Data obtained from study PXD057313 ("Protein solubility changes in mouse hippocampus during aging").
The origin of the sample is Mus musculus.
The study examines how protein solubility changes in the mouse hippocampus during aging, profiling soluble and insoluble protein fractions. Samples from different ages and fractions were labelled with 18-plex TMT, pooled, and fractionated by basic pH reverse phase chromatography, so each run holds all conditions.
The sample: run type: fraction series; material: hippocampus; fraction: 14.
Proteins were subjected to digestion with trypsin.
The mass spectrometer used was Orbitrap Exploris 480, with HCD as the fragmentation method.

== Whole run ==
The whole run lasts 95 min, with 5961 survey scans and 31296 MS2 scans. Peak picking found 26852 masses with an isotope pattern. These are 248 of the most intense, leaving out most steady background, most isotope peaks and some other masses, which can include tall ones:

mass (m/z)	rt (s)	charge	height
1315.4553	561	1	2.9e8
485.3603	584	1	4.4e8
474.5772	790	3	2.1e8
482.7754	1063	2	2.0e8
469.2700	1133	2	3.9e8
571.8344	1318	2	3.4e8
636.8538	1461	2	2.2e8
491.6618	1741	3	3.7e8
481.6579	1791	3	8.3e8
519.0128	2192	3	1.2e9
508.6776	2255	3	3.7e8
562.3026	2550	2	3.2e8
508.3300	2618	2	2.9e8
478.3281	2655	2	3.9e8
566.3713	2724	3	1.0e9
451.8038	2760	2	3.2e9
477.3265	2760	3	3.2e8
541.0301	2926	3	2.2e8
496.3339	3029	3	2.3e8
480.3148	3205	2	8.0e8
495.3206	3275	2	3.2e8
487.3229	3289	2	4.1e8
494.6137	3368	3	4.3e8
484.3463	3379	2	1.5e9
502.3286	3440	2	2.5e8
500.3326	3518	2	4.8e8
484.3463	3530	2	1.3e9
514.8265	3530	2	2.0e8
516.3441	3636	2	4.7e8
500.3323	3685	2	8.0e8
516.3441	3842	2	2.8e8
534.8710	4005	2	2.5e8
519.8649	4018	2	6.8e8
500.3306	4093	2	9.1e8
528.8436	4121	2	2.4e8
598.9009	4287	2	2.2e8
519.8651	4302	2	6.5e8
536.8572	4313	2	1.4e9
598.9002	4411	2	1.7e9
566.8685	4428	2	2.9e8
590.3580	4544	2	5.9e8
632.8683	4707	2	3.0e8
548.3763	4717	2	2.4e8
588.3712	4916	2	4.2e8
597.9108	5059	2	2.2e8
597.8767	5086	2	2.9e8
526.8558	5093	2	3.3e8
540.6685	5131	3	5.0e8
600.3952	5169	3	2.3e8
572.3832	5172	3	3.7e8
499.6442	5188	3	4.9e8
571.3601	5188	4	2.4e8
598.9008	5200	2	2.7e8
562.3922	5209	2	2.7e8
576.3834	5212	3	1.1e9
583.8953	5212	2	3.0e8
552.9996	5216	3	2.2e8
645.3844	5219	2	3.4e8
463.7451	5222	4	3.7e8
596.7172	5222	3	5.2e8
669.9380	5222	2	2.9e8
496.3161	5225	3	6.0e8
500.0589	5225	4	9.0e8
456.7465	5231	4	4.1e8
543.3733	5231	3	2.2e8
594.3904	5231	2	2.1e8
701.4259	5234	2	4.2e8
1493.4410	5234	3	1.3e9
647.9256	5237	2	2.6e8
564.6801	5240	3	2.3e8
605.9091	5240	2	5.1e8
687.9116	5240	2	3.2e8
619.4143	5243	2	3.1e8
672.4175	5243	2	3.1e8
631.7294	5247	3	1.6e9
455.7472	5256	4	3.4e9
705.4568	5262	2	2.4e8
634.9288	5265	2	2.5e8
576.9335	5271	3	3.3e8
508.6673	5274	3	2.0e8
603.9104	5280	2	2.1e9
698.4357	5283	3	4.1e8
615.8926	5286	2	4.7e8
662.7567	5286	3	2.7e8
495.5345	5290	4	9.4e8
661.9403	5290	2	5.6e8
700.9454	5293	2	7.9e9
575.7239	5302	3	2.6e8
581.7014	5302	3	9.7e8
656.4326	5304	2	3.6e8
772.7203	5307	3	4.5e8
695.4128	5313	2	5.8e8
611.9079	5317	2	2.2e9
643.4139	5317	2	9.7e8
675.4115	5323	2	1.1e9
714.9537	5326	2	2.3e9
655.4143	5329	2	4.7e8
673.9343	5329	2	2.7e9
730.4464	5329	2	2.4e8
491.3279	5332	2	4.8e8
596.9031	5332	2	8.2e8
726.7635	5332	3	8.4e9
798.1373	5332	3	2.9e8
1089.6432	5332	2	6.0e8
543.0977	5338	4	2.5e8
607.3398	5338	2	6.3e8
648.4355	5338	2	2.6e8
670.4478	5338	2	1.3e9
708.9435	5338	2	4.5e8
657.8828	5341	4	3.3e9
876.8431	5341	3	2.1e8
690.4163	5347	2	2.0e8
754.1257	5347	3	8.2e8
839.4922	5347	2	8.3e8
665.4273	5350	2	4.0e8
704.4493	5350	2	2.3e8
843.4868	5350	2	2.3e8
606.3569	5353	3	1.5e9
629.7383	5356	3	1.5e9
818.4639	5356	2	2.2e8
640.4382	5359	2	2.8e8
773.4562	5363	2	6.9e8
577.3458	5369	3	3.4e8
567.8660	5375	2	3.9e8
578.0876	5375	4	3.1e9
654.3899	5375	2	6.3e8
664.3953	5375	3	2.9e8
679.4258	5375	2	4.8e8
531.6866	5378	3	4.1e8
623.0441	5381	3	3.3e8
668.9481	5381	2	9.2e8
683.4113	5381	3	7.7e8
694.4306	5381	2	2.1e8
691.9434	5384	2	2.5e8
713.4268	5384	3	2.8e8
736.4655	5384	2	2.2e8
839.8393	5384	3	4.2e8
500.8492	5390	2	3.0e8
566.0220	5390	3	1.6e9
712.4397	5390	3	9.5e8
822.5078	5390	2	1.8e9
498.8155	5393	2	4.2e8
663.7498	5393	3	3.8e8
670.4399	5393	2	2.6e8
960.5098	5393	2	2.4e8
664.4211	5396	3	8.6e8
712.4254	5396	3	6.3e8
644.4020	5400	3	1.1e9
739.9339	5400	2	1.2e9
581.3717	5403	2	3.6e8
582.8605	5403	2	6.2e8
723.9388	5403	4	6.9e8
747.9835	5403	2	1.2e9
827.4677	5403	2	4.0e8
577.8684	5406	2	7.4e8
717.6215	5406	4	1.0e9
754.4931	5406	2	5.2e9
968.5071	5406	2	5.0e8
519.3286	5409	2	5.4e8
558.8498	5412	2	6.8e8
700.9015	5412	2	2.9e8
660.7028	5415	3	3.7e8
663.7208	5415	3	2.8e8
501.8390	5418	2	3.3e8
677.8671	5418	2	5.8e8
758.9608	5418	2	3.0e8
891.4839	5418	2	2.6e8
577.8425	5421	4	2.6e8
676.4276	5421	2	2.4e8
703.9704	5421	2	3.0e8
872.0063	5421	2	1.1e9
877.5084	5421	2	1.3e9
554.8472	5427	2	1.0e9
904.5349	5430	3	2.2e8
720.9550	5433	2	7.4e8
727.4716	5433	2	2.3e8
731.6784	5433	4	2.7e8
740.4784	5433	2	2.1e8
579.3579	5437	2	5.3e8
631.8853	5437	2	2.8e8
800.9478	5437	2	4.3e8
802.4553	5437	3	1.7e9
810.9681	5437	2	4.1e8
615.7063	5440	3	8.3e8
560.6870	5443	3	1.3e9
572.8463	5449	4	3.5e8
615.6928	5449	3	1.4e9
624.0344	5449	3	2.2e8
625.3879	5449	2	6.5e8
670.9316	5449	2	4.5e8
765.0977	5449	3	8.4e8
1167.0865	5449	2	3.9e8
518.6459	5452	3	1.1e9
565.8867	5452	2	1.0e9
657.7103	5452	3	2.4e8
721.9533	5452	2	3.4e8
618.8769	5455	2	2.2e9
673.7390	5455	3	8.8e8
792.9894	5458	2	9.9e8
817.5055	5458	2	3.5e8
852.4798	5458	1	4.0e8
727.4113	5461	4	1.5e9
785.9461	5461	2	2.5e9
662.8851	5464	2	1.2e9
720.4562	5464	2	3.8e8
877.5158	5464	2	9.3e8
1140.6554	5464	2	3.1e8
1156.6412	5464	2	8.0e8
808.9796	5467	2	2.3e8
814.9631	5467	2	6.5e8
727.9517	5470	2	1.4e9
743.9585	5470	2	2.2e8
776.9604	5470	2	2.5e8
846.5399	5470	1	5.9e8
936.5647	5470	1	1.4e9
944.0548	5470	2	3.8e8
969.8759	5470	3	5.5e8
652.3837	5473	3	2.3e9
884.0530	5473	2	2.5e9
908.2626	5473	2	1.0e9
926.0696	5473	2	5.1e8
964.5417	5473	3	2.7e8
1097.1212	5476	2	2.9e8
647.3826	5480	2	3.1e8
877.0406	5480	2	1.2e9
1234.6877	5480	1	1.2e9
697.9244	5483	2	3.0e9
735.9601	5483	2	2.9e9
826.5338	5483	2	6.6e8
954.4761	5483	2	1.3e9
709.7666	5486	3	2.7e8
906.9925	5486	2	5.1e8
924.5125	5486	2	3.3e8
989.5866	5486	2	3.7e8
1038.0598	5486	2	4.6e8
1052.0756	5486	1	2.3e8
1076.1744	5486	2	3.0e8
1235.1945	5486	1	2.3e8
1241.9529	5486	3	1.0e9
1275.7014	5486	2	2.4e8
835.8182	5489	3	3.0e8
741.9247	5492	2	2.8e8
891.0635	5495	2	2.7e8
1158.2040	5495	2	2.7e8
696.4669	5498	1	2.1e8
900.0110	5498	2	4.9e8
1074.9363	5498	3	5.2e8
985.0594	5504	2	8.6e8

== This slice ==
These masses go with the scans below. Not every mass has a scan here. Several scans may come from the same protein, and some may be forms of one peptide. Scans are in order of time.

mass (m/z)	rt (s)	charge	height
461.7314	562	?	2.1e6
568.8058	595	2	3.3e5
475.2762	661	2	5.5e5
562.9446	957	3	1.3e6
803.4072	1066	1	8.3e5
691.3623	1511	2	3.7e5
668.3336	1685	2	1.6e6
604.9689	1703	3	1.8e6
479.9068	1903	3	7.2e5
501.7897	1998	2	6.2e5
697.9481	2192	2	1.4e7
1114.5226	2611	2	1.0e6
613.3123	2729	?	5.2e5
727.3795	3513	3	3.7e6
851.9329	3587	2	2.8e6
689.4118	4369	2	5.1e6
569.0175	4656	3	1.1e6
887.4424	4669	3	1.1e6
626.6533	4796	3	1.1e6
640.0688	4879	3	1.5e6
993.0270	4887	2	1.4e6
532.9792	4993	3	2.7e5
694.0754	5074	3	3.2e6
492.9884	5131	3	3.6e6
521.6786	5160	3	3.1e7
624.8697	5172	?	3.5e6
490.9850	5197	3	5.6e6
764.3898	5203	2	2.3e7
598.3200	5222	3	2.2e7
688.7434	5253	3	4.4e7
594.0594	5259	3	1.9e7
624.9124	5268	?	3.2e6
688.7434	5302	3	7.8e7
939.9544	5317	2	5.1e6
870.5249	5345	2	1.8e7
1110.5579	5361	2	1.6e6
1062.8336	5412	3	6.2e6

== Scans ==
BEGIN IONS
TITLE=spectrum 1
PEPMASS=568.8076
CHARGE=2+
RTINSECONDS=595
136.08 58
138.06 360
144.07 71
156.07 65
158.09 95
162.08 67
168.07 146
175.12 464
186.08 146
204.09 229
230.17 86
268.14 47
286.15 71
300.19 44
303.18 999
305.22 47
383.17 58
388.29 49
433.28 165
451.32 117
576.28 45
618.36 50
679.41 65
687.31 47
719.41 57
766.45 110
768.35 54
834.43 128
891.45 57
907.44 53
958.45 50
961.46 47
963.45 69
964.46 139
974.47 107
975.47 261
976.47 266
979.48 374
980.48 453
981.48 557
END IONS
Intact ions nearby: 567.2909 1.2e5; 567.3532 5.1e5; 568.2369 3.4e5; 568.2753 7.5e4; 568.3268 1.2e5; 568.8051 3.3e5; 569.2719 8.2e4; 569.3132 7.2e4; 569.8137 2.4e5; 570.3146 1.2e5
Call: [+304.2071]-QQGTDGAR
Confidence: confident, 99%
Other possibilities: none
Protein: Osteoclast-stimulating factor 1 (Ostf1, Q62422)
Fragment assignments: {"y1-17": 158.09, "y1": 175.12, "y3-17": 286.15, "y3": 303.18, "cleaved tag": 305.22, "b1": 433.28, "y6": 576.28, "b3": 618.36, "y7-17": 687.31, "b4": 719.41, "b5": 834.43, "b6": 891.45}

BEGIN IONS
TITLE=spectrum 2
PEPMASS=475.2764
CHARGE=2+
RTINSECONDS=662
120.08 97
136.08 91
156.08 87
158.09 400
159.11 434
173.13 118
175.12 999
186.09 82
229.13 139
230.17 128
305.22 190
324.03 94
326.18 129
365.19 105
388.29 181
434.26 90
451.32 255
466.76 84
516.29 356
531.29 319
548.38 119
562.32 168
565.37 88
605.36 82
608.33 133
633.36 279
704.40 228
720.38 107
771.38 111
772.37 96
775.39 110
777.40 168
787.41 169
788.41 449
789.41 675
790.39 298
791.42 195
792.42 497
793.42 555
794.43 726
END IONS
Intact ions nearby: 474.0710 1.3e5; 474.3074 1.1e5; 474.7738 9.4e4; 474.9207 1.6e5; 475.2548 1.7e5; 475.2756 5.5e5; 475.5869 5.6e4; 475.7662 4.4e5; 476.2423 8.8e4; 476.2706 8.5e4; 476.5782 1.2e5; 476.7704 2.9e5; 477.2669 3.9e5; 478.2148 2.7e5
Call: [+304.2071]-EAGAAAR
Confidence: fairly confident, 95%
Other possibilities: none
Protein: Ubiquitin thioesterase otulin (Otulin, Q3UCV8)
Fragment assignments: {"y1-17": 158.09, "y1": 175.12, "y2-17": 229.13, "cleaved tag": 305.22, "b1": 434.26, "p-17^2": 466.76, "y6": 516.29, "b3": 562.32, "a4": 605.36, "b4": 633.36, "b5": 704.40}

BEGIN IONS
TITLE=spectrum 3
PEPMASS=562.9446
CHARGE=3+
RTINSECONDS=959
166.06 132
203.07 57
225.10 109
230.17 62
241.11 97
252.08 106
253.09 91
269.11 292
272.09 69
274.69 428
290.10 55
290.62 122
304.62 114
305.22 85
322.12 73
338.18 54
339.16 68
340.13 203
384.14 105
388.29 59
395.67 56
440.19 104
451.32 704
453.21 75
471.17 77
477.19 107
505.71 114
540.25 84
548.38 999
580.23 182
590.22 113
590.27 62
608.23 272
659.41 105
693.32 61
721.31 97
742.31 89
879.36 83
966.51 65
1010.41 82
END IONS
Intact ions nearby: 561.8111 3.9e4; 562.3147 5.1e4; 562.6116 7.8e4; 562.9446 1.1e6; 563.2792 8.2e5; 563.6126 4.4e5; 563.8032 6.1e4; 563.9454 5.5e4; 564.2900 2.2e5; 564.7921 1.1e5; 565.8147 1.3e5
Call: [+42.0106]-MSRPYDSMEPK[+304.2071]
Confidence: fairly confident, 85%
Other possibilities: none
Protein: Dynein regulatory complex subunit 3 (Drc3, Q9D5E4)
Fragment assignments: {"DS internal": 203.07, "y2^2": 274.69, "cleaved tag": 305.22, "b5^2": 339.16, "b7^2": 440.19, "y1": 451.32, "b8^2": 505.71, "y2": 548.38, "y3-18": 659.41, "b7": 879.36, "b8": 1010.41}

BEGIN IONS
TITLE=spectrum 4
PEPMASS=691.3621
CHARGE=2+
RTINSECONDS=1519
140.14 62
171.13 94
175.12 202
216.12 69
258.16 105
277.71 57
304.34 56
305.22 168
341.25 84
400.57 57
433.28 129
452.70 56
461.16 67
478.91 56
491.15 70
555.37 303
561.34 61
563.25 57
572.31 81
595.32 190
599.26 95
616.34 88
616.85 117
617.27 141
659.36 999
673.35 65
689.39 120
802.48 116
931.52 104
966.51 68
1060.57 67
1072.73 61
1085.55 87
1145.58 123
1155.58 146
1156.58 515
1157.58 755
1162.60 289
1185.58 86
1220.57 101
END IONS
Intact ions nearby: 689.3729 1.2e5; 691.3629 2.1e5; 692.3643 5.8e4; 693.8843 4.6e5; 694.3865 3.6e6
Call: [+304.2071]-QQQLEEM[+15.9949]R
Confidence: fairly confident, 90%
Other possibilities: none
Protein: Afadin (Afdn, Q9QZQ1)
Fragment assignments: {"y1": 175.12, "y2-64": 258.16, "cleaved tag": 305.22, "b1": 433.28, "b2": 561.34, "p-64^2": 659.36, "b3": 689.39, "b4": 802.48, "b5": 931.52, "b6": 1060.57}

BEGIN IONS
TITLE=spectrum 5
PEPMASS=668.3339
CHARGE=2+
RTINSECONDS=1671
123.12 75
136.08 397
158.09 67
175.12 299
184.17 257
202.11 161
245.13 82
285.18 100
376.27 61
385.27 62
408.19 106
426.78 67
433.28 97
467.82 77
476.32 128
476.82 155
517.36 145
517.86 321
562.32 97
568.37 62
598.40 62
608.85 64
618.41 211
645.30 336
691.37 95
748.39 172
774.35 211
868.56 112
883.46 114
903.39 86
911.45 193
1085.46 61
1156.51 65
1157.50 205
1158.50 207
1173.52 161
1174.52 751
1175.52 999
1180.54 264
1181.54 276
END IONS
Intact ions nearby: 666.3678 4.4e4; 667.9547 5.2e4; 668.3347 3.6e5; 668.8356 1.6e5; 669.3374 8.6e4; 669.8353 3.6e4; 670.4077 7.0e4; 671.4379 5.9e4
Call: [+304.2071]-QEEGYYSR
Confidence: confident, 99%
Other possibilities: none
Protein: Afadin (Afdn, Q9QZQ1)
Fragment assignments: {"immonium Y": 136.08, "y1-17": 158.09, "y1": 175.12, "y2-17": 245.13, "y3-17": 408.19, "b1": 433.28, "b2": 562.32, "y5": 645.30, "b3": 691.37, "b4": 748.39, "y6": 774.35, "a5": 883.46, "y7": 903.39, "b5": 911.45}

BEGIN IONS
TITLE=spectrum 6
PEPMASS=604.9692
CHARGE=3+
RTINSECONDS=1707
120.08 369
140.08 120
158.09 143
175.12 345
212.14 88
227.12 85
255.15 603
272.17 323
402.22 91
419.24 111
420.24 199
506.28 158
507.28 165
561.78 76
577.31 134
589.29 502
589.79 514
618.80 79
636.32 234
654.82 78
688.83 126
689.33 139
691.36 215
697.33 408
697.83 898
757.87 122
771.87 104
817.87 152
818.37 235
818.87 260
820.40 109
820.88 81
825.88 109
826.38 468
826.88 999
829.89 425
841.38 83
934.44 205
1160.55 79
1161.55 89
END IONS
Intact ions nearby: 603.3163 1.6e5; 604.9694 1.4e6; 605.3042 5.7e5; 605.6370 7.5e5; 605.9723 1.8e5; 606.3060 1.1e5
Call: [+304.2071]-DSESRNENASFPR
Confidence: confident, 99%
Other possibilities: none
Protein: Reticulon-4 (Rtn4, Q99P72)
Fragment assignments: {"immonium F": 120.08, "y1-17": 158.09, "y1": 175.12, "y2-17": 255.15, "y2": 272.17, "y3-17": 402.22, "y3": 419.24, "b1": 420.24, "y4": 506.28, "b2": 507.28, "b7^2": 561.78, "y5": 577.31, "y10^2": 589.29, "y10^2+i": 589.79, "b8^2": 618.80, "b3": 636.32, "b10-18^2": 688.83, "b10-18^2+i": 689.33, "y6": 691.36, "y12^2": 697.33, "b10^2": 697.83, "y7": 820.40, "y8": 934.44, "y10-17": 1160.55, "y10-17+i": 1161.55}

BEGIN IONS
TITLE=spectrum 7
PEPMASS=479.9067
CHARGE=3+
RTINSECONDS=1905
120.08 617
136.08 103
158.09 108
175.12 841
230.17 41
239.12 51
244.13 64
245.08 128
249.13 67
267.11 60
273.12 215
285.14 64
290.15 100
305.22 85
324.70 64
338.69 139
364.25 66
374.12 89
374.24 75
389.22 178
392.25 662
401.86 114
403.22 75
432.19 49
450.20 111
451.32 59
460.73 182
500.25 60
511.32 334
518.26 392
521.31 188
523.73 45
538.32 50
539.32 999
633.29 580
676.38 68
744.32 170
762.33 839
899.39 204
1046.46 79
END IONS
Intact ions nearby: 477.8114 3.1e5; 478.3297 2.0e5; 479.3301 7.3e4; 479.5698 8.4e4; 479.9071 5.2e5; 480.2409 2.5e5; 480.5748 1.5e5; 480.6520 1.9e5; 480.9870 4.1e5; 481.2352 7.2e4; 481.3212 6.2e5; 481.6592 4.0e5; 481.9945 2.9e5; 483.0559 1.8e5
Call: [+304.2071]-SFHEDEVDR
Confidence: confident, 99%
Other possibilities: none
Protein: FERM domain-containing protein 4B (Frmd4b, Q920B0)
Fragment assignments: {"immonium F": 120.08, "y1-17": 158.09, "y1": 175.12, "HE-28 internal": 239.12, "ED internal": 245.08, "HE internal": 267.11, "y2-17": 273.12, "FH internal": 285.14, "y2": 290.15, "cleaved tag": 305.22, "b3^2": 338.69, "a1": 364.25, "EDE internal": 374.12, "y3": 389.22, "b1": 392.25, "b4^2": 403.22, "y7^2": 450.20, "b5^2": 460.73, "y4-18": 500.25, "a2": 511.32, "y4": 518.26, "b2-18": 521.31, "y8^2": 523.73, "b2": 539.32, "y5": 633.29, "b3": 676.38, "y6-18": 744.32, "y6": 762.33, "y7": 899.39, "y8": 1046.46}

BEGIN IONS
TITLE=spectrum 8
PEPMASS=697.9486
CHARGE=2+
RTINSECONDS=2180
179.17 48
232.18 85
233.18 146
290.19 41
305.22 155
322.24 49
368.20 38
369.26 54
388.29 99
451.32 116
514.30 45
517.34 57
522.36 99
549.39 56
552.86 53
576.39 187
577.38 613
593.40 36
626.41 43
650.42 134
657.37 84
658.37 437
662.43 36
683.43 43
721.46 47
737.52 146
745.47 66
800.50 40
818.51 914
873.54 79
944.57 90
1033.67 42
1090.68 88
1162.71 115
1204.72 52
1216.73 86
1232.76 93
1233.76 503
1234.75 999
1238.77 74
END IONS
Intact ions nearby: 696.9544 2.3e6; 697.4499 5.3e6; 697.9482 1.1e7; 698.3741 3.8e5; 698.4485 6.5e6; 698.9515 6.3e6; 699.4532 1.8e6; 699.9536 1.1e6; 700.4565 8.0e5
Call: [+304.2071]-DLLVGAAK[+304.2071]
Confidence: doubtful, 20%
Other possibilities: [+304.2071]-VIEVQAK[+304.2071], doubtful, 15%
Protein: Chromodomain-helicase-DNA-binding protein 7 (Chd7, A2AJK6), if the peptide is right
Fragment assignments (first sequence): {"cleaved tag": 305.22, "y1": 451.32, "y2": 522.36, "y3": 593.40, "y4": 650.42, "b4": 745.47, "b6": 873.54, "b7": 944.57}

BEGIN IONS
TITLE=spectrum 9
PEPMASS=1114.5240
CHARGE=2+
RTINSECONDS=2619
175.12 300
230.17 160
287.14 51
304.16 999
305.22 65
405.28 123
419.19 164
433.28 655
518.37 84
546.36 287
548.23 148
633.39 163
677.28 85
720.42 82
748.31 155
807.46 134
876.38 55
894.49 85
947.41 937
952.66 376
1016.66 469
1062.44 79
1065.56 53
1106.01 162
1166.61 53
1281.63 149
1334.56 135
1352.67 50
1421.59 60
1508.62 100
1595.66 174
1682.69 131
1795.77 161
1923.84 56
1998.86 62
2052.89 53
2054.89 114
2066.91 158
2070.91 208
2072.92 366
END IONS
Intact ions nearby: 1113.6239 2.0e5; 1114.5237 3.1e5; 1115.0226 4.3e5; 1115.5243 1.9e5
Call: [+304.2071]-QLSSSSGNTDAQAEEDER
Confidence: confident, 99%
Other possibilities: none
Protein: CAP-Gly domain-containing linker protein 1 (Clip1, Q922J3)
Fragment assignments: {"y1": 175.12, "y2-17": 287.14, "y2": 304.16, "cleaved tag": 305.22, "a1": 405.28, "y3": 419.19, "b1": 433.28, "a2": 518.37, "b2": 546.36, "y4": 548.23, "b3": 633.39, "y5": 677.28, "b4": 720.42, "y6": 748.31, "b5": 807.46, "y7": 876.38, "b6": 894.49, "y8": 947.41, "y9": 1062.44, "b8": 1065.56, "p-17^2": 1106.01, "b9": 1166.61, "b10": 1281.63, "y12": 1334.56, "b11": 1352.67, "y13": 1421.59, "y14": 1508.62, "y15": 1595.66, "y16": 1682.69, "y17": 1795.77}

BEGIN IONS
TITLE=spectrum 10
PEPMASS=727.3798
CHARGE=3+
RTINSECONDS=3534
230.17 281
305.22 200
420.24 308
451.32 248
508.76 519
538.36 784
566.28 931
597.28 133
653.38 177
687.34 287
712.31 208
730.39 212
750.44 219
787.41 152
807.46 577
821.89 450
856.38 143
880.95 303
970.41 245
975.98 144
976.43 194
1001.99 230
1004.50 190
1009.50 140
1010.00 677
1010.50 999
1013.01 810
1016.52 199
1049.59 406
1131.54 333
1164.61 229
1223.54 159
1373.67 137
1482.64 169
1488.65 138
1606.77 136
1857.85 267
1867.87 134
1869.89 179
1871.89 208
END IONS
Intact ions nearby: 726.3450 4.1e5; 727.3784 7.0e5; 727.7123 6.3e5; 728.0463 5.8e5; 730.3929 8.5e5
Call: [+304.2071]-DGGGRGPDDLEGPDSK[+304.2071]
Confidence: confident, 99%
Other possibilities: none
Protein: Protein PRRC2A (Prrc2a, Q7TSC1)
Fragment assignments: {"cleaved tag": 305.22, "b1": 420.24, "y1": 451.32, "b8^2": 508.76, "y2": 538.36, "b9^2": 566.28, "y3": 653.38, "b11^2": 687.34, "b5-17": 730.39, "y4": 750.44, "b6-17": 787.41, "y5": 807.46, "b14^2": 821.89, "y15^2": 880.95, "b8": 1016.52, "y7": 1049.59, "b9": 1131.54, "y8": 1164.61, "b11": 1373.67}

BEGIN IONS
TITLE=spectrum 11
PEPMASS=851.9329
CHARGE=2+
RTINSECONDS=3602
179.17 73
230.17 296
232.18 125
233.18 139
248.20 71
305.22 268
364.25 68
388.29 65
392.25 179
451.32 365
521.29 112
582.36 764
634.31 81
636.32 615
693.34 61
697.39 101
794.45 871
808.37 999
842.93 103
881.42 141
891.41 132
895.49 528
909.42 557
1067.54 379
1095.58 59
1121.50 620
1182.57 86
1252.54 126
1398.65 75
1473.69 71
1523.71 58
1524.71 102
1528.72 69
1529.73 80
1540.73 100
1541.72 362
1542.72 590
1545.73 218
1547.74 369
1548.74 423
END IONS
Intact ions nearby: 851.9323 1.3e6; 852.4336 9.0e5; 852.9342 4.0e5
Call: [+304.2071]-SEDGDTPDMK[+304.2071]
Confidence: confident, 99%
Other possibilities: none
Protein: Ryanodine receptor 2 (Ryr2, E9Q401)
Fragment assignments: {"cleaved tag": 305.22, "a1": 364.25, "b1": 392.25, "y1": 451.32, "b2": 521.29, "y2": 582.36, "b3": 636.32, "b4": 693.34, "y3": 697.39, "y4": 794.45, "b5": 808.37, "p-18^2": 842.93, "a6": 881.42, "b6-18": 891.41, "y5": 895.49, "b6": 909.42, "y7": 1067.54, "b8": 1121.50, "y8": 1182.57, "b9": 1252.54}

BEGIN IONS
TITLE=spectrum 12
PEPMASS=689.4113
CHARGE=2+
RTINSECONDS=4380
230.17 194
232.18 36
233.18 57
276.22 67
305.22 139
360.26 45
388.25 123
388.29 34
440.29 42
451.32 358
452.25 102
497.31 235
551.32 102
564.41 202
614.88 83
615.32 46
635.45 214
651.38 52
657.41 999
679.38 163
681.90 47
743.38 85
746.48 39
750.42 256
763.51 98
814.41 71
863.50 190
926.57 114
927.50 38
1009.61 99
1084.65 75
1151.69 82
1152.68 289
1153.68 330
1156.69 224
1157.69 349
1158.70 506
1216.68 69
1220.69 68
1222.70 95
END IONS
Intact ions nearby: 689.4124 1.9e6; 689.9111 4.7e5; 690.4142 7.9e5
Call: [+304.2071]-YGAM[+15.9949]ALK[+304.2071]
Confidence: leaning, 65%
Other possibilities: none
Protein: tRNA (guanine(26)-N(2))-dimethyltransferase (Trmt1, Q3TX08), if the peptide is right
Fragment assignments: {"cleaved tag": 305.22, "a1": 440.29, "y1": 451.32, "a2": 497.31, "y2": 564.41, "y3": 635.45, "p-64^2": 657.41, "b4-64": 679.38, "b4": 743.38, "b5-64": 750.42, "b5": 814.41, "b6-64": 863.50, "b6": 927.50}

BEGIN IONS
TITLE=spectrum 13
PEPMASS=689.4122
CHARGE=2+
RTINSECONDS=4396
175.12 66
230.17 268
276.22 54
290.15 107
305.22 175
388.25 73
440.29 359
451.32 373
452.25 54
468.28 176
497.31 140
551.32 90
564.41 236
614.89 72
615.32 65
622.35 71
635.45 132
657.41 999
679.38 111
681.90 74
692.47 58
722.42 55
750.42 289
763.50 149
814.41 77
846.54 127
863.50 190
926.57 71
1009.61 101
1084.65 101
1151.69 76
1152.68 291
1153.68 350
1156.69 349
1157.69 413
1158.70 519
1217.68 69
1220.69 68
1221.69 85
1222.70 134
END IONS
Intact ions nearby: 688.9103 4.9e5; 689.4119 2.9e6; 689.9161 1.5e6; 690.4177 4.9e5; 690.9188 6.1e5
Call: [+304.2071]-YGAM[+15.9949]ALK[+304.2071]
Confidence: confident, 98%
Other possibilities: none
Protein: tRNA (guanine(26)-N(2))-dimethyltransferase (Trmt1, Q3TX08)
Fragment assignments: {"cleaved tag": 305.22, "a1": 440.29, "y1": 451.32, "b1": 468.28, "a2": 497.31, "y2": 564.41, "y3": 635.45, "p-64^2": 657.41, "b4-64": 679.38, "b5-64": 750.42, "b5": 814.41, "y6-64": 846.54, "b6-64": 863.50}

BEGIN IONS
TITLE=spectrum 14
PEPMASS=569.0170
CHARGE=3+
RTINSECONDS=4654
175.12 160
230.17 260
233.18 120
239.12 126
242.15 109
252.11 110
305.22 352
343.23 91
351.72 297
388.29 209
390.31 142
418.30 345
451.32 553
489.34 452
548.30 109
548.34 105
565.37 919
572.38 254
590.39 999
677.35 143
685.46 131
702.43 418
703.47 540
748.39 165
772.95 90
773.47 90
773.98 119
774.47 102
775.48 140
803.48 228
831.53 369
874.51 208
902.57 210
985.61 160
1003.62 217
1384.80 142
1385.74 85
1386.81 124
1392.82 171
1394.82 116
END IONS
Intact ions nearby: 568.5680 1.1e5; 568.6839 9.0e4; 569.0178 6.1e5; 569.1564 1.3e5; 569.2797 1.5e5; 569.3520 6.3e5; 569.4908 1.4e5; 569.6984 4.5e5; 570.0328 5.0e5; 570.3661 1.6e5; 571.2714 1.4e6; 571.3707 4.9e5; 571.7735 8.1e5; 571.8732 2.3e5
Call: [+304.2071]-LATLQATHNK[+304.2071]
Confidence: confident, 99%
Other possibilities: none
Protein: Optineurin (Optn, Q8K3K8)
Fragment assignments: {"TH internal": 239.12, "LQ internal": 242.15, "HN internal": 252.11, "cleaved tag": 305.22, "y3^2": 351.72, "a1": 390.31, "b1": 418.30, "y1": 451.32, "b2": 489.34, "y2-17": 548.34, "y2": 565.37, "b3-18": 572.38, "b3": 590.39, "b4-18": 685.46, "y3": 702.43, "b4": 703.47, "y4": 803.48, "b5": 831.53, "y5": 874.51, "b6": 902.57, "b7-18": 985.61, "b7": 1003.62}

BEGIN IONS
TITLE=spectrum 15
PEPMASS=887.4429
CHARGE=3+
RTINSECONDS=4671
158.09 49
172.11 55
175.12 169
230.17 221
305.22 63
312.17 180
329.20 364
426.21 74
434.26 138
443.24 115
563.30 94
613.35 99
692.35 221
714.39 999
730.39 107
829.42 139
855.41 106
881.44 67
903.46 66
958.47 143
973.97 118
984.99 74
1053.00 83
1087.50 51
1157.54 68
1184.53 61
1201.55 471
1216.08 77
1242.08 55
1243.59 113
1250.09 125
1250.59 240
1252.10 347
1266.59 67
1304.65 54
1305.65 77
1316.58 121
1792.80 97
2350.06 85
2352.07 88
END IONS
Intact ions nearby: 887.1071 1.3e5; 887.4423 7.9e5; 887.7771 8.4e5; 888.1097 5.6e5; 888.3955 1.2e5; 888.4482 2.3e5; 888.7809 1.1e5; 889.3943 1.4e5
Call: [+304.2071]-EEEYGK[+304.2071]DNEEDTGLNPGR
Confidence: confident, 99%
Other possibilities: none
Protein: Receptor-type tyrosine-protein phosphatase zeta (Ptprz1, B9EKR1)
Fragment assignments: {"y1-17": 158.09, "y1": 175.12, "cleaved tag": 305.22, "y3-17": 312.17, "y3": 329.20, "y4-17": 426.21, "b1": 434.26, "y4": 443.24, "b2": 563.30, "y6": 613.35, "b3": 692.35, "y7": 714.39, "b7^2": 730.39, "y8": 829.42, "b4": 855.41, "p-18^3": 881.44, "y14^2": 903.46, "y9": 958.47, "b11^2": 973.97, "y15^2": 984.99, "b13^2": 1053.00, "y10": 1087.50, "y11-17": 1184.53, "y11": 1201.55, "y12": 1316.58}

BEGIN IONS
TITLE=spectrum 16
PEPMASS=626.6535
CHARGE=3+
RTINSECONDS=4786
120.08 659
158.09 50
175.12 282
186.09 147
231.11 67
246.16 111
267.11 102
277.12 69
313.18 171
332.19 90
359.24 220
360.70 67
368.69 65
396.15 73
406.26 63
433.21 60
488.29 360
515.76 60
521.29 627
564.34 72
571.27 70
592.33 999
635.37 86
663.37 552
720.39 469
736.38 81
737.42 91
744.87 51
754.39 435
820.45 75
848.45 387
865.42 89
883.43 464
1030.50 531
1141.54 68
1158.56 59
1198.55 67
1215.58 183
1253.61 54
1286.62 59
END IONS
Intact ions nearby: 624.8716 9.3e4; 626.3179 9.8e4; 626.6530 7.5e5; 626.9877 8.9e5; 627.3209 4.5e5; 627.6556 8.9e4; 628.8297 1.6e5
Call: [+304.2071]-TDAAGQFEEHELAR
Confidence: confident, 99%
Other possibilities: none
Protein: Vacuolar protein sorting 13D (Vps13d, B1ART2)
Fragment assignments: {"immonium F": 120.08, "y1-17": 158.09, "y1": 175.12, "GQ internal": 186.09, "y2": 246.16, "EH internal": 267.11, "FE internal": 277.12, "y5^2": 313.18, "y3": 359.24, "y6-18^2": 368.69, "EEH internal": 396.15, "b1": 406.26, "y7-18^2": 433.21, "y4": 488.29, "y8^2": 515.76, "b2": 521.29, "a3": 564.34, "y9-17^2": 571.27, "b3": 592.33, "a4": 635.37, "b4": 663.37, "b5": 720.39, "y6-18": 736.38, "y6": 754.39, "a6": 820.45, "b6": 848.45, "y7-18": 865.42, "y7": 883.43, "y8": 1030.50, "y9-17": 1141.54, "y9": 1158.56, "y10-17": 1198.55, "y10": 1215.58, "b9": 1253.61, "y11": 1286.62}

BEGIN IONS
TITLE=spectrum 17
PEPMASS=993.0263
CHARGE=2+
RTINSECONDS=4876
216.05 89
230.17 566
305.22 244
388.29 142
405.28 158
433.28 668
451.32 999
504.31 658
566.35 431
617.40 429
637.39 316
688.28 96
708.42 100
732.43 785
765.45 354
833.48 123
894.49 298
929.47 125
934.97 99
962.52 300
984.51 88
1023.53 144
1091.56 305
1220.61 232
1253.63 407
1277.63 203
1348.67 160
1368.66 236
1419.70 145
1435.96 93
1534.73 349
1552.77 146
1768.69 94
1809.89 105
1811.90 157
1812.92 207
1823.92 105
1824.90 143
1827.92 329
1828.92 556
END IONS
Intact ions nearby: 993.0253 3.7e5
Call: [+304.2071]-QALDTEEEGAADK[+304.2071]
Confidence: confident, 99%
Other possibilities: none
Protein: Reticulophagy regulator 2 (Retreg2, Q6NS82)
Fragment assignments: {"cleaved tag": 305.22, "a1": 405.28, "b1": 433.28, "y1": 451.32, "b2": 504.31, "y2": 566.35, "b3": 617.40, "y3": 637.39, "y4": 708.42, "b4": 732.43, "y5": 765.45, "b5": 833.48, "y6": 894.49, "b6": 962.52, "p-17^2": 984.51, "y7": 1023.53, "b7": 1091.56, "b8": 1220.61, "y9": 1253.63, "b9": 1277.63, "b10": 1348.67, "y10": 1368.66, "b11": 1419.70, "b12": 1534.73, "y12": 1552.77}

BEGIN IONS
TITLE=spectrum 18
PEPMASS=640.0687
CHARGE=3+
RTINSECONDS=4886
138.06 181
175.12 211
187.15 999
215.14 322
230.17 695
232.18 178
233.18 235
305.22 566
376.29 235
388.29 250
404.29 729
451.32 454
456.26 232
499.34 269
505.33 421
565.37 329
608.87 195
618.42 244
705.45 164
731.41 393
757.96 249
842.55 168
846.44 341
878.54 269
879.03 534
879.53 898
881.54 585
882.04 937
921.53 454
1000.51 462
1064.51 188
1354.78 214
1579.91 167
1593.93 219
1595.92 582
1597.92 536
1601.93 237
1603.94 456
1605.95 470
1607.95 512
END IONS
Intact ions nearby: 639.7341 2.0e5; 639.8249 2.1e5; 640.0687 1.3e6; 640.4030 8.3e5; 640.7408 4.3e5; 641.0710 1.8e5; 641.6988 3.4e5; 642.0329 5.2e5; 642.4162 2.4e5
Call: [+304.2071]-VTLSTDK[+304.2071]NK[+304.2071]
Confidence: confident, 99%
Other possibilities: none
Protein: Isoleucine--tRNA ligase, cytoplasmic (Iars1, Q8BU30)
Fragment assignments: {"cleaved tag": 305.22, "a1": 376.29, "b1": 404.29, "y1": 451.32, "y3^2": 499.34, "b2": 505.33, "y2": 565.37, "b3": 618.42, "b4": 705.45, "y8^2": 757.96, "b6": 921.53}

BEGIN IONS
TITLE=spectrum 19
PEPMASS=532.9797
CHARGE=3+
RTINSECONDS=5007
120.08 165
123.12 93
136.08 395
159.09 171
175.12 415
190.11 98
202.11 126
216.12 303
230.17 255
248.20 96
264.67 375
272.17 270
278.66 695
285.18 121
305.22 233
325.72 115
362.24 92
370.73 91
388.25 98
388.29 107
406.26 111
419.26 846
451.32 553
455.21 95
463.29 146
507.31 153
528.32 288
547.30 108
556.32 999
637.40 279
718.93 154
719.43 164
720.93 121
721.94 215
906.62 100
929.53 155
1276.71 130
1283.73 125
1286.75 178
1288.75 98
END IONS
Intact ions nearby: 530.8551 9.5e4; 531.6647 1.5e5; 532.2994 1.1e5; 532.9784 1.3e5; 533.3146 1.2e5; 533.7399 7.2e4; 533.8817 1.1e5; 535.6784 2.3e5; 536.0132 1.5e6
Call: [+304.2071]-NHIAGYWK[+304.2071]
Confidence: fairly confident, 95%
Other possibilities: none
Protein: Protein wntless homolog (Wls, Q6DID7)
Fragment assignments: {"immonium Y": 136.08, "immonium W": 159.09, "b2^2": 278.66, "cleaved tag": 305.22, "b4^2": 370.73, "b1": 419.26, "y1": 451.32, "a2": 528.32, "b2": 556.32, "y2": 637.40}

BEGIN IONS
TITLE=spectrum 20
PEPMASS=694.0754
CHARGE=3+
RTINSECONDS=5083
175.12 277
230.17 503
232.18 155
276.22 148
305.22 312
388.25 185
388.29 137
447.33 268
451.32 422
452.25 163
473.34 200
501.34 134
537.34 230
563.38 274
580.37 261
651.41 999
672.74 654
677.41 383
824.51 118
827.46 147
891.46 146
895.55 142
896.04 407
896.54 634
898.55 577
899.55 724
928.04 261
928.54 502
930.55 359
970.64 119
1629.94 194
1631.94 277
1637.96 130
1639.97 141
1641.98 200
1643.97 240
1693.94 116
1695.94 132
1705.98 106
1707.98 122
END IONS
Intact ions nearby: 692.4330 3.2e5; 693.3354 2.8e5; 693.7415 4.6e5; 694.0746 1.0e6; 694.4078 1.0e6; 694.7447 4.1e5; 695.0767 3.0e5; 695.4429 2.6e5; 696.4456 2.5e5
Call: [+304.2071]-M[+15.9949]IM[+15.9949]QDK[+304.2071]LEK[+304.2071]
Confidence: fairly confident, 90%
Other possibilities: none
Protein: Heat shock 70 kDa protein 4L (Hspa4l, P48722) (or a close relative)
Fragment assignments: {"cleaved tag": 305.22, "y1": 451.32, "b1": 452.25, "b2-64": 501.34, "a2": 537.34, "y4^2": 563.38, "y2": 580.37, "p-64^3": 672.74, "b5-64": 891.46}

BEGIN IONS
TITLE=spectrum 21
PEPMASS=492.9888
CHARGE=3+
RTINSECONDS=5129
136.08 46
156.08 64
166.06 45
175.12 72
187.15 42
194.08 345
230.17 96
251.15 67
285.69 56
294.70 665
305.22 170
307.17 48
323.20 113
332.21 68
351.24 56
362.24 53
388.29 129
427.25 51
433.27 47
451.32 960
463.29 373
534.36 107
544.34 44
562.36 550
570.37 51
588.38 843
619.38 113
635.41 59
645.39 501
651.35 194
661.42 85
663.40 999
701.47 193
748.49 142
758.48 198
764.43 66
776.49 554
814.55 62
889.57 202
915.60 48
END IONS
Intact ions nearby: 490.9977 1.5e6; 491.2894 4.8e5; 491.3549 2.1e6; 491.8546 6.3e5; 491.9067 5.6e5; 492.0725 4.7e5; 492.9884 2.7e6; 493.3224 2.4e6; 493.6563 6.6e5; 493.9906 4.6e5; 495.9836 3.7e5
Call: [+304.2071]-GTVTLLHK[+304.2071]
Confidence: confident, 99%
Other possibilities: none
Protein: Vacuolar protein sorting 13D (Vps13d, B1ART2)
Fragment assignments: {"LH internal": 251.15, "y2^2": 294.70, "cleaved tag": 305.22, "y3^2": 351.24, "b1": 362.24, "y1": 451.32, "b2": 463.29, "a3": 534.36, "b3-18": 544.34, "b3": 562.36, "y2-18": 570.37, "y2": 588.38, "a4": 635.41, "b4-18": 645.39, "b4": 663.40, "y3": 701.47, "a5": 748.49, "b5-18": 758.48, "b5": 776.49, "y4": 814.55, "b6": 889.57, "y5": 915.60}

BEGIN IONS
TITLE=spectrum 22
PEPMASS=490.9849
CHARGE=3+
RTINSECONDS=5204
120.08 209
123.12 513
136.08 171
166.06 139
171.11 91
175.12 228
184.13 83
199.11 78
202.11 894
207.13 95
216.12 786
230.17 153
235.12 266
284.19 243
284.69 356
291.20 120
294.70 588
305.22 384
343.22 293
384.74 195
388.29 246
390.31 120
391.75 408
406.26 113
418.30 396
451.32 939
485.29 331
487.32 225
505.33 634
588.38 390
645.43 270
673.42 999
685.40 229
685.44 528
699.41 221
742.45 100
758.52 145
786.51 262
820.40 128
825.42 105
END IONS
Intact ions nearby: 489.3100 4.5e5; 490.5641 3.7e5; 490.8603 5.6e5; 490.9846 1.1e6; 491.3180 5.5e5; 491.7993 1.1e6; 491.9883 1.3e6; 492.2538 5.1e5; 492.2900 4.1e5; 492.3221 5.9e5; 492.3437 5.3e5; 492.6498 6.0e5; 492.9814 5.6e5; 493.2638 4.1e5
Call: [+304.2071]-LSPALPHK[+304.2071]
Confidence: confident, 99%
Other possibilities: none
Protein: Rho guanine nucleotide exchange factor 26 (Arhgef26, D3YYY8)
Fragment assignments: {"PH-28 internal": 207.13, "PH internal": 235.12, "y2^2": 294.70, "cleaved tag": 305.22, "y3^2": 343.22, "a1": 390.31, "b1": 418.30, "y1": 451.32, "b2-18": 487.32, "b2": 505.33, "y2": 588.38, "a4": 645.43, "b4": 673.42, "y3": 685.44, "a5": 758.52, "b5": 786.51}

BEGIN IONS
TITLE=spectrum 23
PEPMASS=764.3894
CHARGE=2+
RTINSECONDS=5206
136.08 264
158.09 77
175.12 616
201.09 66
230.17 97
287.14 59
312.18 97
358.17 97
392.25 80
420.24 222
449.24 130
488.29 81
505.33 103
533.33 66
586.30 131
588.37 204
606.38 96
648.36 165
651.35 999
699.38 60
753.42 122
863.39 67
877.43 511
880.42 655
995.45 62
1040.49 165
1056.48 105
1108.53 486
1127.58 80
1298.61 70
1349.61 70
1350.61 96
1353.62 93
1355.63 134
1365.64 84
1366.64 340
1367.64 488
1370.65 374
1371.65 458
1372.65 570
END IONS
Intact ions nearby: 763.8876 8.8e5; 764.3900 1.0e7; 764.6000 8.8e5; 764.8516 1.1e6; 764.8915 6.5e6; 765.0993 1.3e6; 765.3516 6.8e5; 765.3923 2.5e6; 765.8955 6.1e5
Call: [+304.2071]-DIDNDYLAER
Confidence: confident, 99%
Other possibilities: none
Protein: TBC domain-containing protein kinase-like protein (Tbck, Q8BM85)
Fragment assignments: {"immonium Y": 136.08, "y1-17": 158.09, "y1": 175.12, "AE internal": 201.09, "y2-17": 287.14, "y3-17": 358.17, "a1": 392.25, "b1": 420.24, "y4": 488.29, "a2": 505.33, "b2": 533.33, "b3": 648.36, "y5": 651.35, "y7-17": 863.39, "b5": 877.43, "y7": 880.42, "y8": 995.45, "b6": 1040.49, "y9": 1108.53}

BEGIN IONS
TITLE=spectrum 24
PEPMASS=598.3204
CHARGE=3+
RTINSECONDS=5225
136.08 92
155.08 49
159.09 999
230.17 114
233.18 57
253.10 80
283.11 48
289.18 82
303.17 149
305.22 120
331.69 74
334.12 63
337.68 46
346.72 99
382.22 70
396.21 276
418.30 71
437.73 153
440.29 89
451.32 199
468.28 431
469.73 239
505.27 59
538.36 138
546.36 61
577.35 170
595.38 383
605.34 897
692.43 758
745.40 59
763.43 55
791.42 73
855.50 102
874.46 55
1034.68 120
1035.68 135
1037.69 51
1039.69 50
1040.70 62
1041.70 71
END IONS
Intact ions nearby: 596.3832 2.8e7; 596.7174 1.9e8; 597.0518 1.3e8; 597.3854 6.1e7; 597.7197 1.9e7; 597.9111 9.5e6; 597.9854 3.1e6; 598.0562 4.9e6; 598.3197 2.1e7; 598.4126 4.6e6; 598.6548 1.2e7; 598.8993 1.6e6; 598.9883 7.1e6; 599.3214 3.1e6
Call: [+304.2071]-YHWM[+15.9949]YPGSK[+304.2071]
Confidence: confident, 99%
Other possibilities: none
Protein: Neuronal membrane glycoprotein M6-b (Gpm6b, P35803)
Fragment assignments: {"immonium Y": 136.08, "PG internal": 155.08, "immonium W": 159.09, "b2^2": 303.17, "cleaved tag": 305.22, "WM[+15.9949] internal": 334.12, "y4^2": 346.72, "b3^2": 396.21, "a1": 440.29, "y1": 451.32, "b1": 468.28, "b4^2": 469.73, "y2": 538.36, "a2": 577.35, "y3": 595.38, "b2": 605.34, "y4": 692.43, "a3": 763.43, "b3": 791.42, "y5": 855.50, "b4-64": 874.46}

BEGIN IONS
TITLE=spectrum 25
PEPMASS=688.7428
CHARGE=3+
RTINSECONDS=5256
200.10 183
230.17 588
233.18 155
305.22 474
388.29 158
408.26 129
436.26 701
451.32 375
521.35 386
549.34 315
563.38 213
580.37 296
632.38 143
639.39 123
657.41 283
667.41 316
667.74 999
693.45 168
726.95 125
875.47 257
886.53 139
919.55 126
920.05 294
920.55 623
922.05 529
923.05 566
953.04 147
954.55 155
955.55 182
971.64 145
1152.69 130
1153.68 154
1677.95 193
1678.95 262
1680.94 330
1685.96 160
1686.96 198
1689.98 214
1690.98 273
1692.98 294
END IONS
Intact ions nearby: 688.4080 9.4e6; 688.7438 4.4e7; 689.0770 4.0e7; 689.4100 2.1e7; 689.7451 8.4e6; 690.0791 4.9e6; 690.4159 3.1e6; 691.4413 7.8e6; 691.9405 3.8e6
Against scan 20, the neutral mass is about 16.00 Da lighter. Recurring here: that scan's y1, y2 and y4^2. Moved by the same mass: that scan's b1 to 436.26.
Call: [+304.2071]-MIM[+15.9949]QDK[+304.2071]LEK[+304.2071]
Confidence: confident, 99%
Other possibilities: none
Protein: Heat shock 70 kDa protein 4L (Hspa4l, P48722) (or a close relative)
Fragment assignments: {"cleaved tag": 305.22, "a1": 408.26, "b1": 436.26, "y1": 451.32, "a2": 521.35, "b2": 549.34, "y4^2": 563.38, "y2": 580.37, "b3-64": 632.38, "p-64^3": 667.41, "y3": 693.45, "b5-64": 875.47}

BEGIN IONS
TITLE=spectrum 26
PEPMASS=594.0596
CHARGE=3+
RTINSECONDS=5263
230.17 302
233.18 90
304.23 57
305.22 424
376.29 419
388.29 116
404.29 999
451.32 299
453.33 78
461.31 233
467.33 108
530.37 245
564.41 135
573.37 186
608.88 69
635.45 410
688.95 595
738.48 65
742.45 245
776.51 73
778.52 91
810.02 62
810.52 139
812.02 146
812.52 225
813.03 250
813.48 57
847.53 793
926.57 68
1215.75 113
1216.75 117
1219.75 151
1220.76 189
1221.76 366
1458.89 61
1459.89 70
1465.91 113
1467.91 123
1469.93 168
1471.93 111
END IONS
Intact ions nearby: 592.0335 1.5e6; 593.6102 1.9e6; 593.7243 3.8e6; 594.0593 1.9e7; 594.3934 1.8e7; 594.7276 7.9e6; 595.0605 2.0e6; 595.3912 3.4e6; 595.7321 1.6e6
Call: [+304.2071]-VPK[+304.2071]PDALK[+304.2071]
Confidence: confident, 99%
Other possibilities: none
Protein: Protein PRRC2A (Prrc2a, Q7TSC1)
Fragment assignments: {"cleaved tag": 305.22, "a1": 376.29, "b1": 404.29, "y1": 451.32, "b3^2": 467.33, "PK[+304.2071] internal": 530.37, "y2": 564.41, "b5^2": 573.37, "b6^2": 608.88, "y3": 635.45, "y7^2": 688.95, "PK[+304.2071]PD internal": 742.45, "PK[+304.2071]PDA internal": 813.48, "y5": 847.53, "PK[+304.2071]PDAL internal": 926.57}

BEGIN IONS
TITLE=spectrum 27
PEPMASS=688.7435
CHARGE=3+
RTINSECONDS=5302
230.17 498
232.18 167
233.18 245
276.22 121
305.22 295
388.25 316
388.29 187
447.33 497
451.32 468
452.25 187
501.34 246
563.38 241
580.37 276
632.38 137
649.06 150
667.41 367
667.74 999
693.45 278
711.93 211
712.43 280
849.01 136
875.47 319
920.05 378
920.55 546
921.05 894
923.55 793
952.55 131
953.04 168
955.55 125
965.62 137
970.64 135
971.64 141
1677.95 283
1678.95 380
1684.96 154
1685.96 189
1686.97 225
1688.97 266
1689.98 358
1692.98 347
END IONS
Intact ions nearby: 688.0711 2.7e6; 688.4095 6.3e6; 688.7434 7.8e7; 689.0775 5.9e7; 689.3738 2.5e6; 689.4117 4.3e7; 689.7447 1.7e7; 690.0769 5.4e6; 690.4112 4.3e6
The same precursor as scan 25. A modification may sit on another residue here, which would move the fragments between the two sites. The peaks in common include that scan's y1, y2, y3 and y4^2.
Call: [+304.2071]-M[+15.9949]IMQDK[+304.2071]LEK[+304.2071]
Confidence: fairly confident, 90%
Other possibilities: none
Protein: Heat shock 70 kDa protein 4L (Hspa4l, P48722) (or a close relative)
Fragment assignments: {"cleaved tag": 305.22, "y1": 451.32, "b1": 452.25, "b2-64": 501.34, "y4^2": 563.38, "y2": 580.37, "b3-64": 632.38, "p-64^3": 667.41, "y3": 693.45, "b5-64": 875.47}

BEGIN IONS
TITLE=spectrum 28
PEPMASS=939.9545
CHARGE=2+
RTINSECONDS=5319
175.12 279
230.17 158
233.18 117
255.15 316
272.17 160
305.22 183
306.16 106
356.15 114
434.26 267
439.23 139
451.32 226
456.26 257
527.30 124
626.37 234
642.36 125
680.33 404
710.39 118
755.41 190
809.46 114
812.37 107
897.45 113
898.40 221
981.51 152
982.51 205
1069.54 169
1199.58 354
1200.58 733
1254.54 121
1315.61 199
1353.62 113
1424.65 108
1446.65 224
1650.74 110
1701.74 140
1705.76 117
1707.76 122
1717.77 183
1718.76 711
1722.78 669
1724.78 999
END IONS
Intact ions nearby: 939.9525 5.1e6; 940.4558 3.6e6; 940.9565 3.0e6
Call: [+304.2071]-EMDMSPEEVAPSPR
Confidence: confident, 99%
Other possibilities: none
Protein: E3 ubiquitin-protein ligase TRIM32 (Trim32, Q8CH72)
Fragment assignments: {"y1": 175.12, "y2-17": 255.15, "y2": 272.17, "cleaved tag": 305.22, "PEE internal": 356.15, "b1": 434.26, "y4-17": 439.23, "y4": 456.26, "y5": 527.30, "y6": 626.37, "b3": 680.33, "y7": 755.41, "b5": 898.40, "y9": 981.51, "y11": 1199.58}

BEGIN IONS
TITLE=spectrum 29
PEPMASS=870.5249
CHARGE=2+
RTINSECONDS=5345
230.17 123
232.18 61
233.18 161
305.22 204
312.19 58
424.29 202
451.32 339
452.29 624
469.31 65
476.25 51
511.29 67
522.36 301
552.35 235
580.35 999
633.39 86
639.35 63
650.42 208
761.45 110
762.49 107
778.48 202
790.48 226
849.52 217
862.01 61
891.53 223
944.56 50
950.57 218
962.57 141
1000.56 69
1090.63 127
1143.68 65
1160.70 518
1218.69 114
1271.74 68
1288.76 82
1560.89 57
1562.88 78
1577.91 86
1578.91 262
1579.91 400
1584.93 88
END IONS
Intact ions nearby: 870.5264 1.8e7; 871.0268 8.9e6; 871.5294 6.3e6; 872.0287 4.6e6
Call: [+304.2071]-FQPLTAQQAK[+304.2071]
Confidence: confident, 99%
Other possibilities: none
Protein: Cyclin-dependent kinase-like 5 (Cdkl5, Q3UTQ8)
Fragment assignments: {"cleaved tag": 305.22, "PLT internal": 312.19, "a1": 424.29, "y1": 451.32, "b1": 452.29, "PLTAQ internal": 511.29, "y2": 522.36, "a2": 552.35, "b2": 580.35, "y3-17": 633.39, "PLTAQQ internal": 639.35, "y3": 650.42, "y4-17": 761.45, "a4": 762.49, "y4": 778.48, "b4": 790.48, "y5": 849.52, "p-17^2": 862.01, "b5": 891.53, "b6-18": 944.56, "y6": 950.57, "b6": 962.57, "b7": 1090.63, "y8-17": 1143.68, "y8": 1160.70, "b8": 1218.69, "y9-17": 1271.74, "y9": 1288.76}

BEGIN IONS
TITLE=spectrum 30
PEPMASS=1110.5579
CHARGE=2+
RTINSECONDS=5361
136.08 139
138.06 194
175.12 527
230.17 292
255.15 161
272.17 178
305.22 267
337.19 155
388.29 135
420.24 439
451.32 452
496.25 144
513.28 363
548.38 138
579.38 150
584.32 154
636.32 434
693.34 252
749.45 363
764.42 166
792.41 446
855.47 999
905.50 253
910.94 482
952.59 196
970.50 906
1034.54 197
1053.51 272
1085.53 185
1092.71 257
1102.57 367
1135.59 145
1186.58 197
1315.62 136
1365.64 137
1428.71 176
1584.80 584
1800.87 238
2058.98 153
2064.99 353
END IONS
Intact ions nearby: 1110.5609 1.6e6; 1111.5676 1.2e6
Call: [+304.2071]-DTDGVLETDDTGIAPGSPR
Confidence: confident, 99%
Other possibilities: none
Protein: Receptor-type tyrosine-protein phosphatase zeta (Ptprz1, B9EKR1)
Fragment assignments: {"y1": 175.12, "y2-17": 255.15, "y2": 272.17, "cleaved tag": 305.22, "b1": 420.24, "y5-17": 496.25, "y5": 513.28, "y6": 584.32, "b3": 636.32, "b4": 693.34, "a5": 764.42, "b5": 792.41, "y9": 855.47, "b6": 905.50, "y10": 970.50, "b7": 1034.54, "y11": 1085.53, "b8": 1135.59, "y12": 1186.58, "y13": 1315.62, "b10": 1365.64, "y14": 1428.71, "y16": 1584.80, "y18": 1800.87}

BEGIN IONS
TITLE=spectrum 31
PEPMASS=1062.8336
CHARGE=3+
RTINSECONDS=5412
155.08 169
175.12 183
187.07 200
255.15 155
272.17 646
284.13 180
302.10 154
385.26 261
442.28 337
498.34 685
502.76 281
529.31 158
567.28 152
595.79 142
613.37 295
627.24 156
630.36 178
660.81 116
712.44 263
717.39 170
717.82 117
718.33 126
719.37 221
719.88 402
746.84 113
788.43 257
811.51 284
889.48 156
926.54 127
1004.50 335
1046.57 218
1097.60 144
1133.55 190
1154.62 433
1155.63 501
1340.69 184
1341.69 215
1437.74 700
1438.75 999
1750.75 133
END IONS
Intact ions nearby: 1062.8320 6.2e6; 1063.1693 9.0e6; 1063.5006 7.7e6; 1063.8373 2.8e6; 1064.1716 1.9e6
Call: [+304.2071]-HSTSATDEGEDGEEPGEGGNDVVDLLPR
Confidence: confident, 99%
Other possibilities: none
Protein: Cytoskeleton-associated protein 5 (Ckap5, A2AGT5)
Fragment assignments: {"PG internal": 155.08, "y1": 175.12, "EG internal": 187.07, "y2-17": 255.15, "y2": 272.17, "EPG internal": 284.13, "DEG internal": 302.10, "y3": 385.26, "b1": 442.28, "y4": 498.34, "b7^2": 502.76, "b2": 529.31, "b8^2": 567.28, "b9^2": 595.79, "y5": 613.37, "b3": 630.36, "y6": 712.44, "b4": 717.39, "b11^2": 717.82, "b11^2+i": 718.33, "y14^2": 719.37, "b5": 788.43, "y7": 811.51, "b6": 889.48, "y8": 926.54, "b7": 1004.50, "y10": 1097.60, "b8": 1133.55, "y11": 1154.62, "y11+i": 1155.63, "y13": 1340.69, "y13+i": 1341.69, "y14": 1437.74, "y14+i": 1438.75}

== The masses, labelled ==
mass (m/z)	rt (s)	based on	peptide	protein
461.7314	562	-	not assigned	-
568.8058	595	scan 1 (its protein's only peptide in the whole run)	[+304.2071]-QQGTDGAR	Ostf1 (rests on one peptide)
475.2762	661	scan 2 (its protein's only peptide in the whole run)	[+304.2071]-EAGAAAR	Otulin (rests on one peptide)
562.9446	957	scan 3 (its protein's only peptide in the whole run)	[+42.0106]-MSRPYDSMEPK[+304.2071]	Drc3 (rests on one peptide)
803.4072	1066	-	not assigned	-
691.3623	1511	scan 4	[+304.2071]-QQQLEEM[+15.9949]R	Afdn
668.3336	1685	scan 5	[+304.2071]-QEEGYYSR	Afdn
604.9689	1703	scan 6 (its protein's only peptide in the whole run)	[+304.2071]-DSESRNENASFPR	Rtn4 (rests on one peptide)
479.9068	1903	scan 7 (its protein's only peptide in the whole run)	[+304.2071]-SFHEDEVDR	Frmd4b (rests on one peptide)
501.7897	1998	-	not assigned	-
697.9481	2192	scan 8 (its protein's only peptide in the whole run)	[+304.2071]-DLLVGAAK[+304.2071] (only a guess)	Chd7, if the peptide is right (rests on one peptide)
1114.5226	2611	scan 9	[+304.2071]-QLSSSSGNTDAQAEEDER	Clip1
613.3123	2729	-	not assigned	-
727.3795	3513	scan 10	[+304.2071]-DGGGRGPDDLEGPDSK[+304.2071]	Prrc2a
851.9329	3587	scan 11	[+304.2071]-SEDGDTPDMK[+304.2071]	Ryr2
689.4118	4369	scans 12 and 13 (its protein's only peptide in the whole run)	[+304.2071]-YGAM[+15.9949]ALK[+304.2071]	Trmt1 (rests on one peptide)
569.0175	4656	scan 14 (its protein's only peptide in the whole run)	[+304.2071]-LATLQATHNK[+304.2071]	Optn (rests on one peptide)
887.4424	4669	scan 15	[+304.2071]-EEEYGK[+304.2071]DNEEDTGLNPGR	Ptprz1
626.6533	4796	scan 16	[+304.2071]-TDAAGQFEEHELAR	Vps13d
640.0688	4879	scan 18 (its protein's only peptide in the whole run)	[+304.2071]-VTLSTDK[+304.2071]NK[+304.2071]	Iars1 (rests on one peptide)
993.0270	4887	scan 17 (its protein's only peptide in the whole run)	[+304.2071]-QALDTEEEGAADK[+304.2071]	Retreg2 (rests on one peptide)
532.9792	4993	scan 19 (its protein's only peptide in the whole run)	[+304.2071]-NHIAGYWK[+304.2071]	Wls (rests on one peptide)
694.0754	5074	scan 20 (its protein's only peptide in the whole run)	[+304.2071]-M[+15.9949]IM[+15.9949]QDK[+304.2071]LEK[+304.2071]	Hspa4l (or a close relative) (rests on one peptide)
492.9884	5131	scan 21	[+304.2071]-GTVTLLHK[+304.2071]	Vps13d
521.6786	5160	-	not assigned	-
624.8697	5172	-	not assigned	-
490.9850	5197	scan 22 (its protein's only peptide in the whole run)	[+304.2071]-LSPALPHK[+304.2071]	Arhgef26 (rests on one peptide)
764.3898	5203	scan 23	[+304.2071]-DIDNDYLAER	Tbck
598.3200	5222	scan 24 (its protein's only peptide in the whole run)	[+304.2071]-YHWM[+15.9949]YPGSK[+304.2071]	Gpm6b (rests on one peptide)
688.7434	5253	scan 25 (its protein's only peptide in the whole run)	[+304.2071]-MIM[+15.9949]QDK[+304.2071]LEK[+304.2071]	Hspa4l (or a close relative) (rests on one peptide)
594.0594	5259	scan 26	[+304.2071]-VPK[+304.2071]PDALK[+304.2071]	Prrc2a
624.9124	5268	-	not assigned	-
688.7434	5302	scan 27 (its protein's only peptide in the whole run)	[+304.2071]-M[+15.9949]IMQDK[+304.2071]LEK[+304.2071]	Hspa4l (or a close relative) (rests on one peptide)
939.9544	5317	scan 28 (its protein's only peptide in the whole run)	[+304.2071]-EMDMSPEEVAPSPR	Trim32 (rests on one peptide)
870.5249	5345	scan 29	[+304.2071]-FQPLTAQQAK[+304.2071]	Cdkl5
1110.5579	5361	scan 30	[+304.2071]-DTDGVLETDDTGIAPGSPR	Ptprz1
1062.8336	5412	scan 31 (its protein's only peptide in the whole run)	[+304.2071]-HSTSATDEGEDGEEPGEGGNDVVDLLPR	Ckap5 (rests on one peptide)

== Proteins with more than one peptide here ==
- Scans 4 and 5: 2 peptides of Afadin (Afdn, Q9QZQ1). These scans cover residues 1611-1618 and 1650-1657 of its 1820 residues.
- Scans 10 and 26: 2 peptides of Protein PRRC2A (Prrc2a, Q7TSC1). These scans cover residues 209-224 and 977-984 of its 2158 residues.
- Scans 15 and 30: 2 peptides of Receptor-type tyrosine-protein phosphatase zeta (Ptprz1, B9EKR1). These scans cover residues 430-447 and 1574-1592 of its 2312 residues.
- Scans 16 and 21: 2 peptides of Vacuolar protein sorting 13D (Vps13d, B1ART2). These scans cover residues 507-514 and 3304-3317 of its 4390 residues.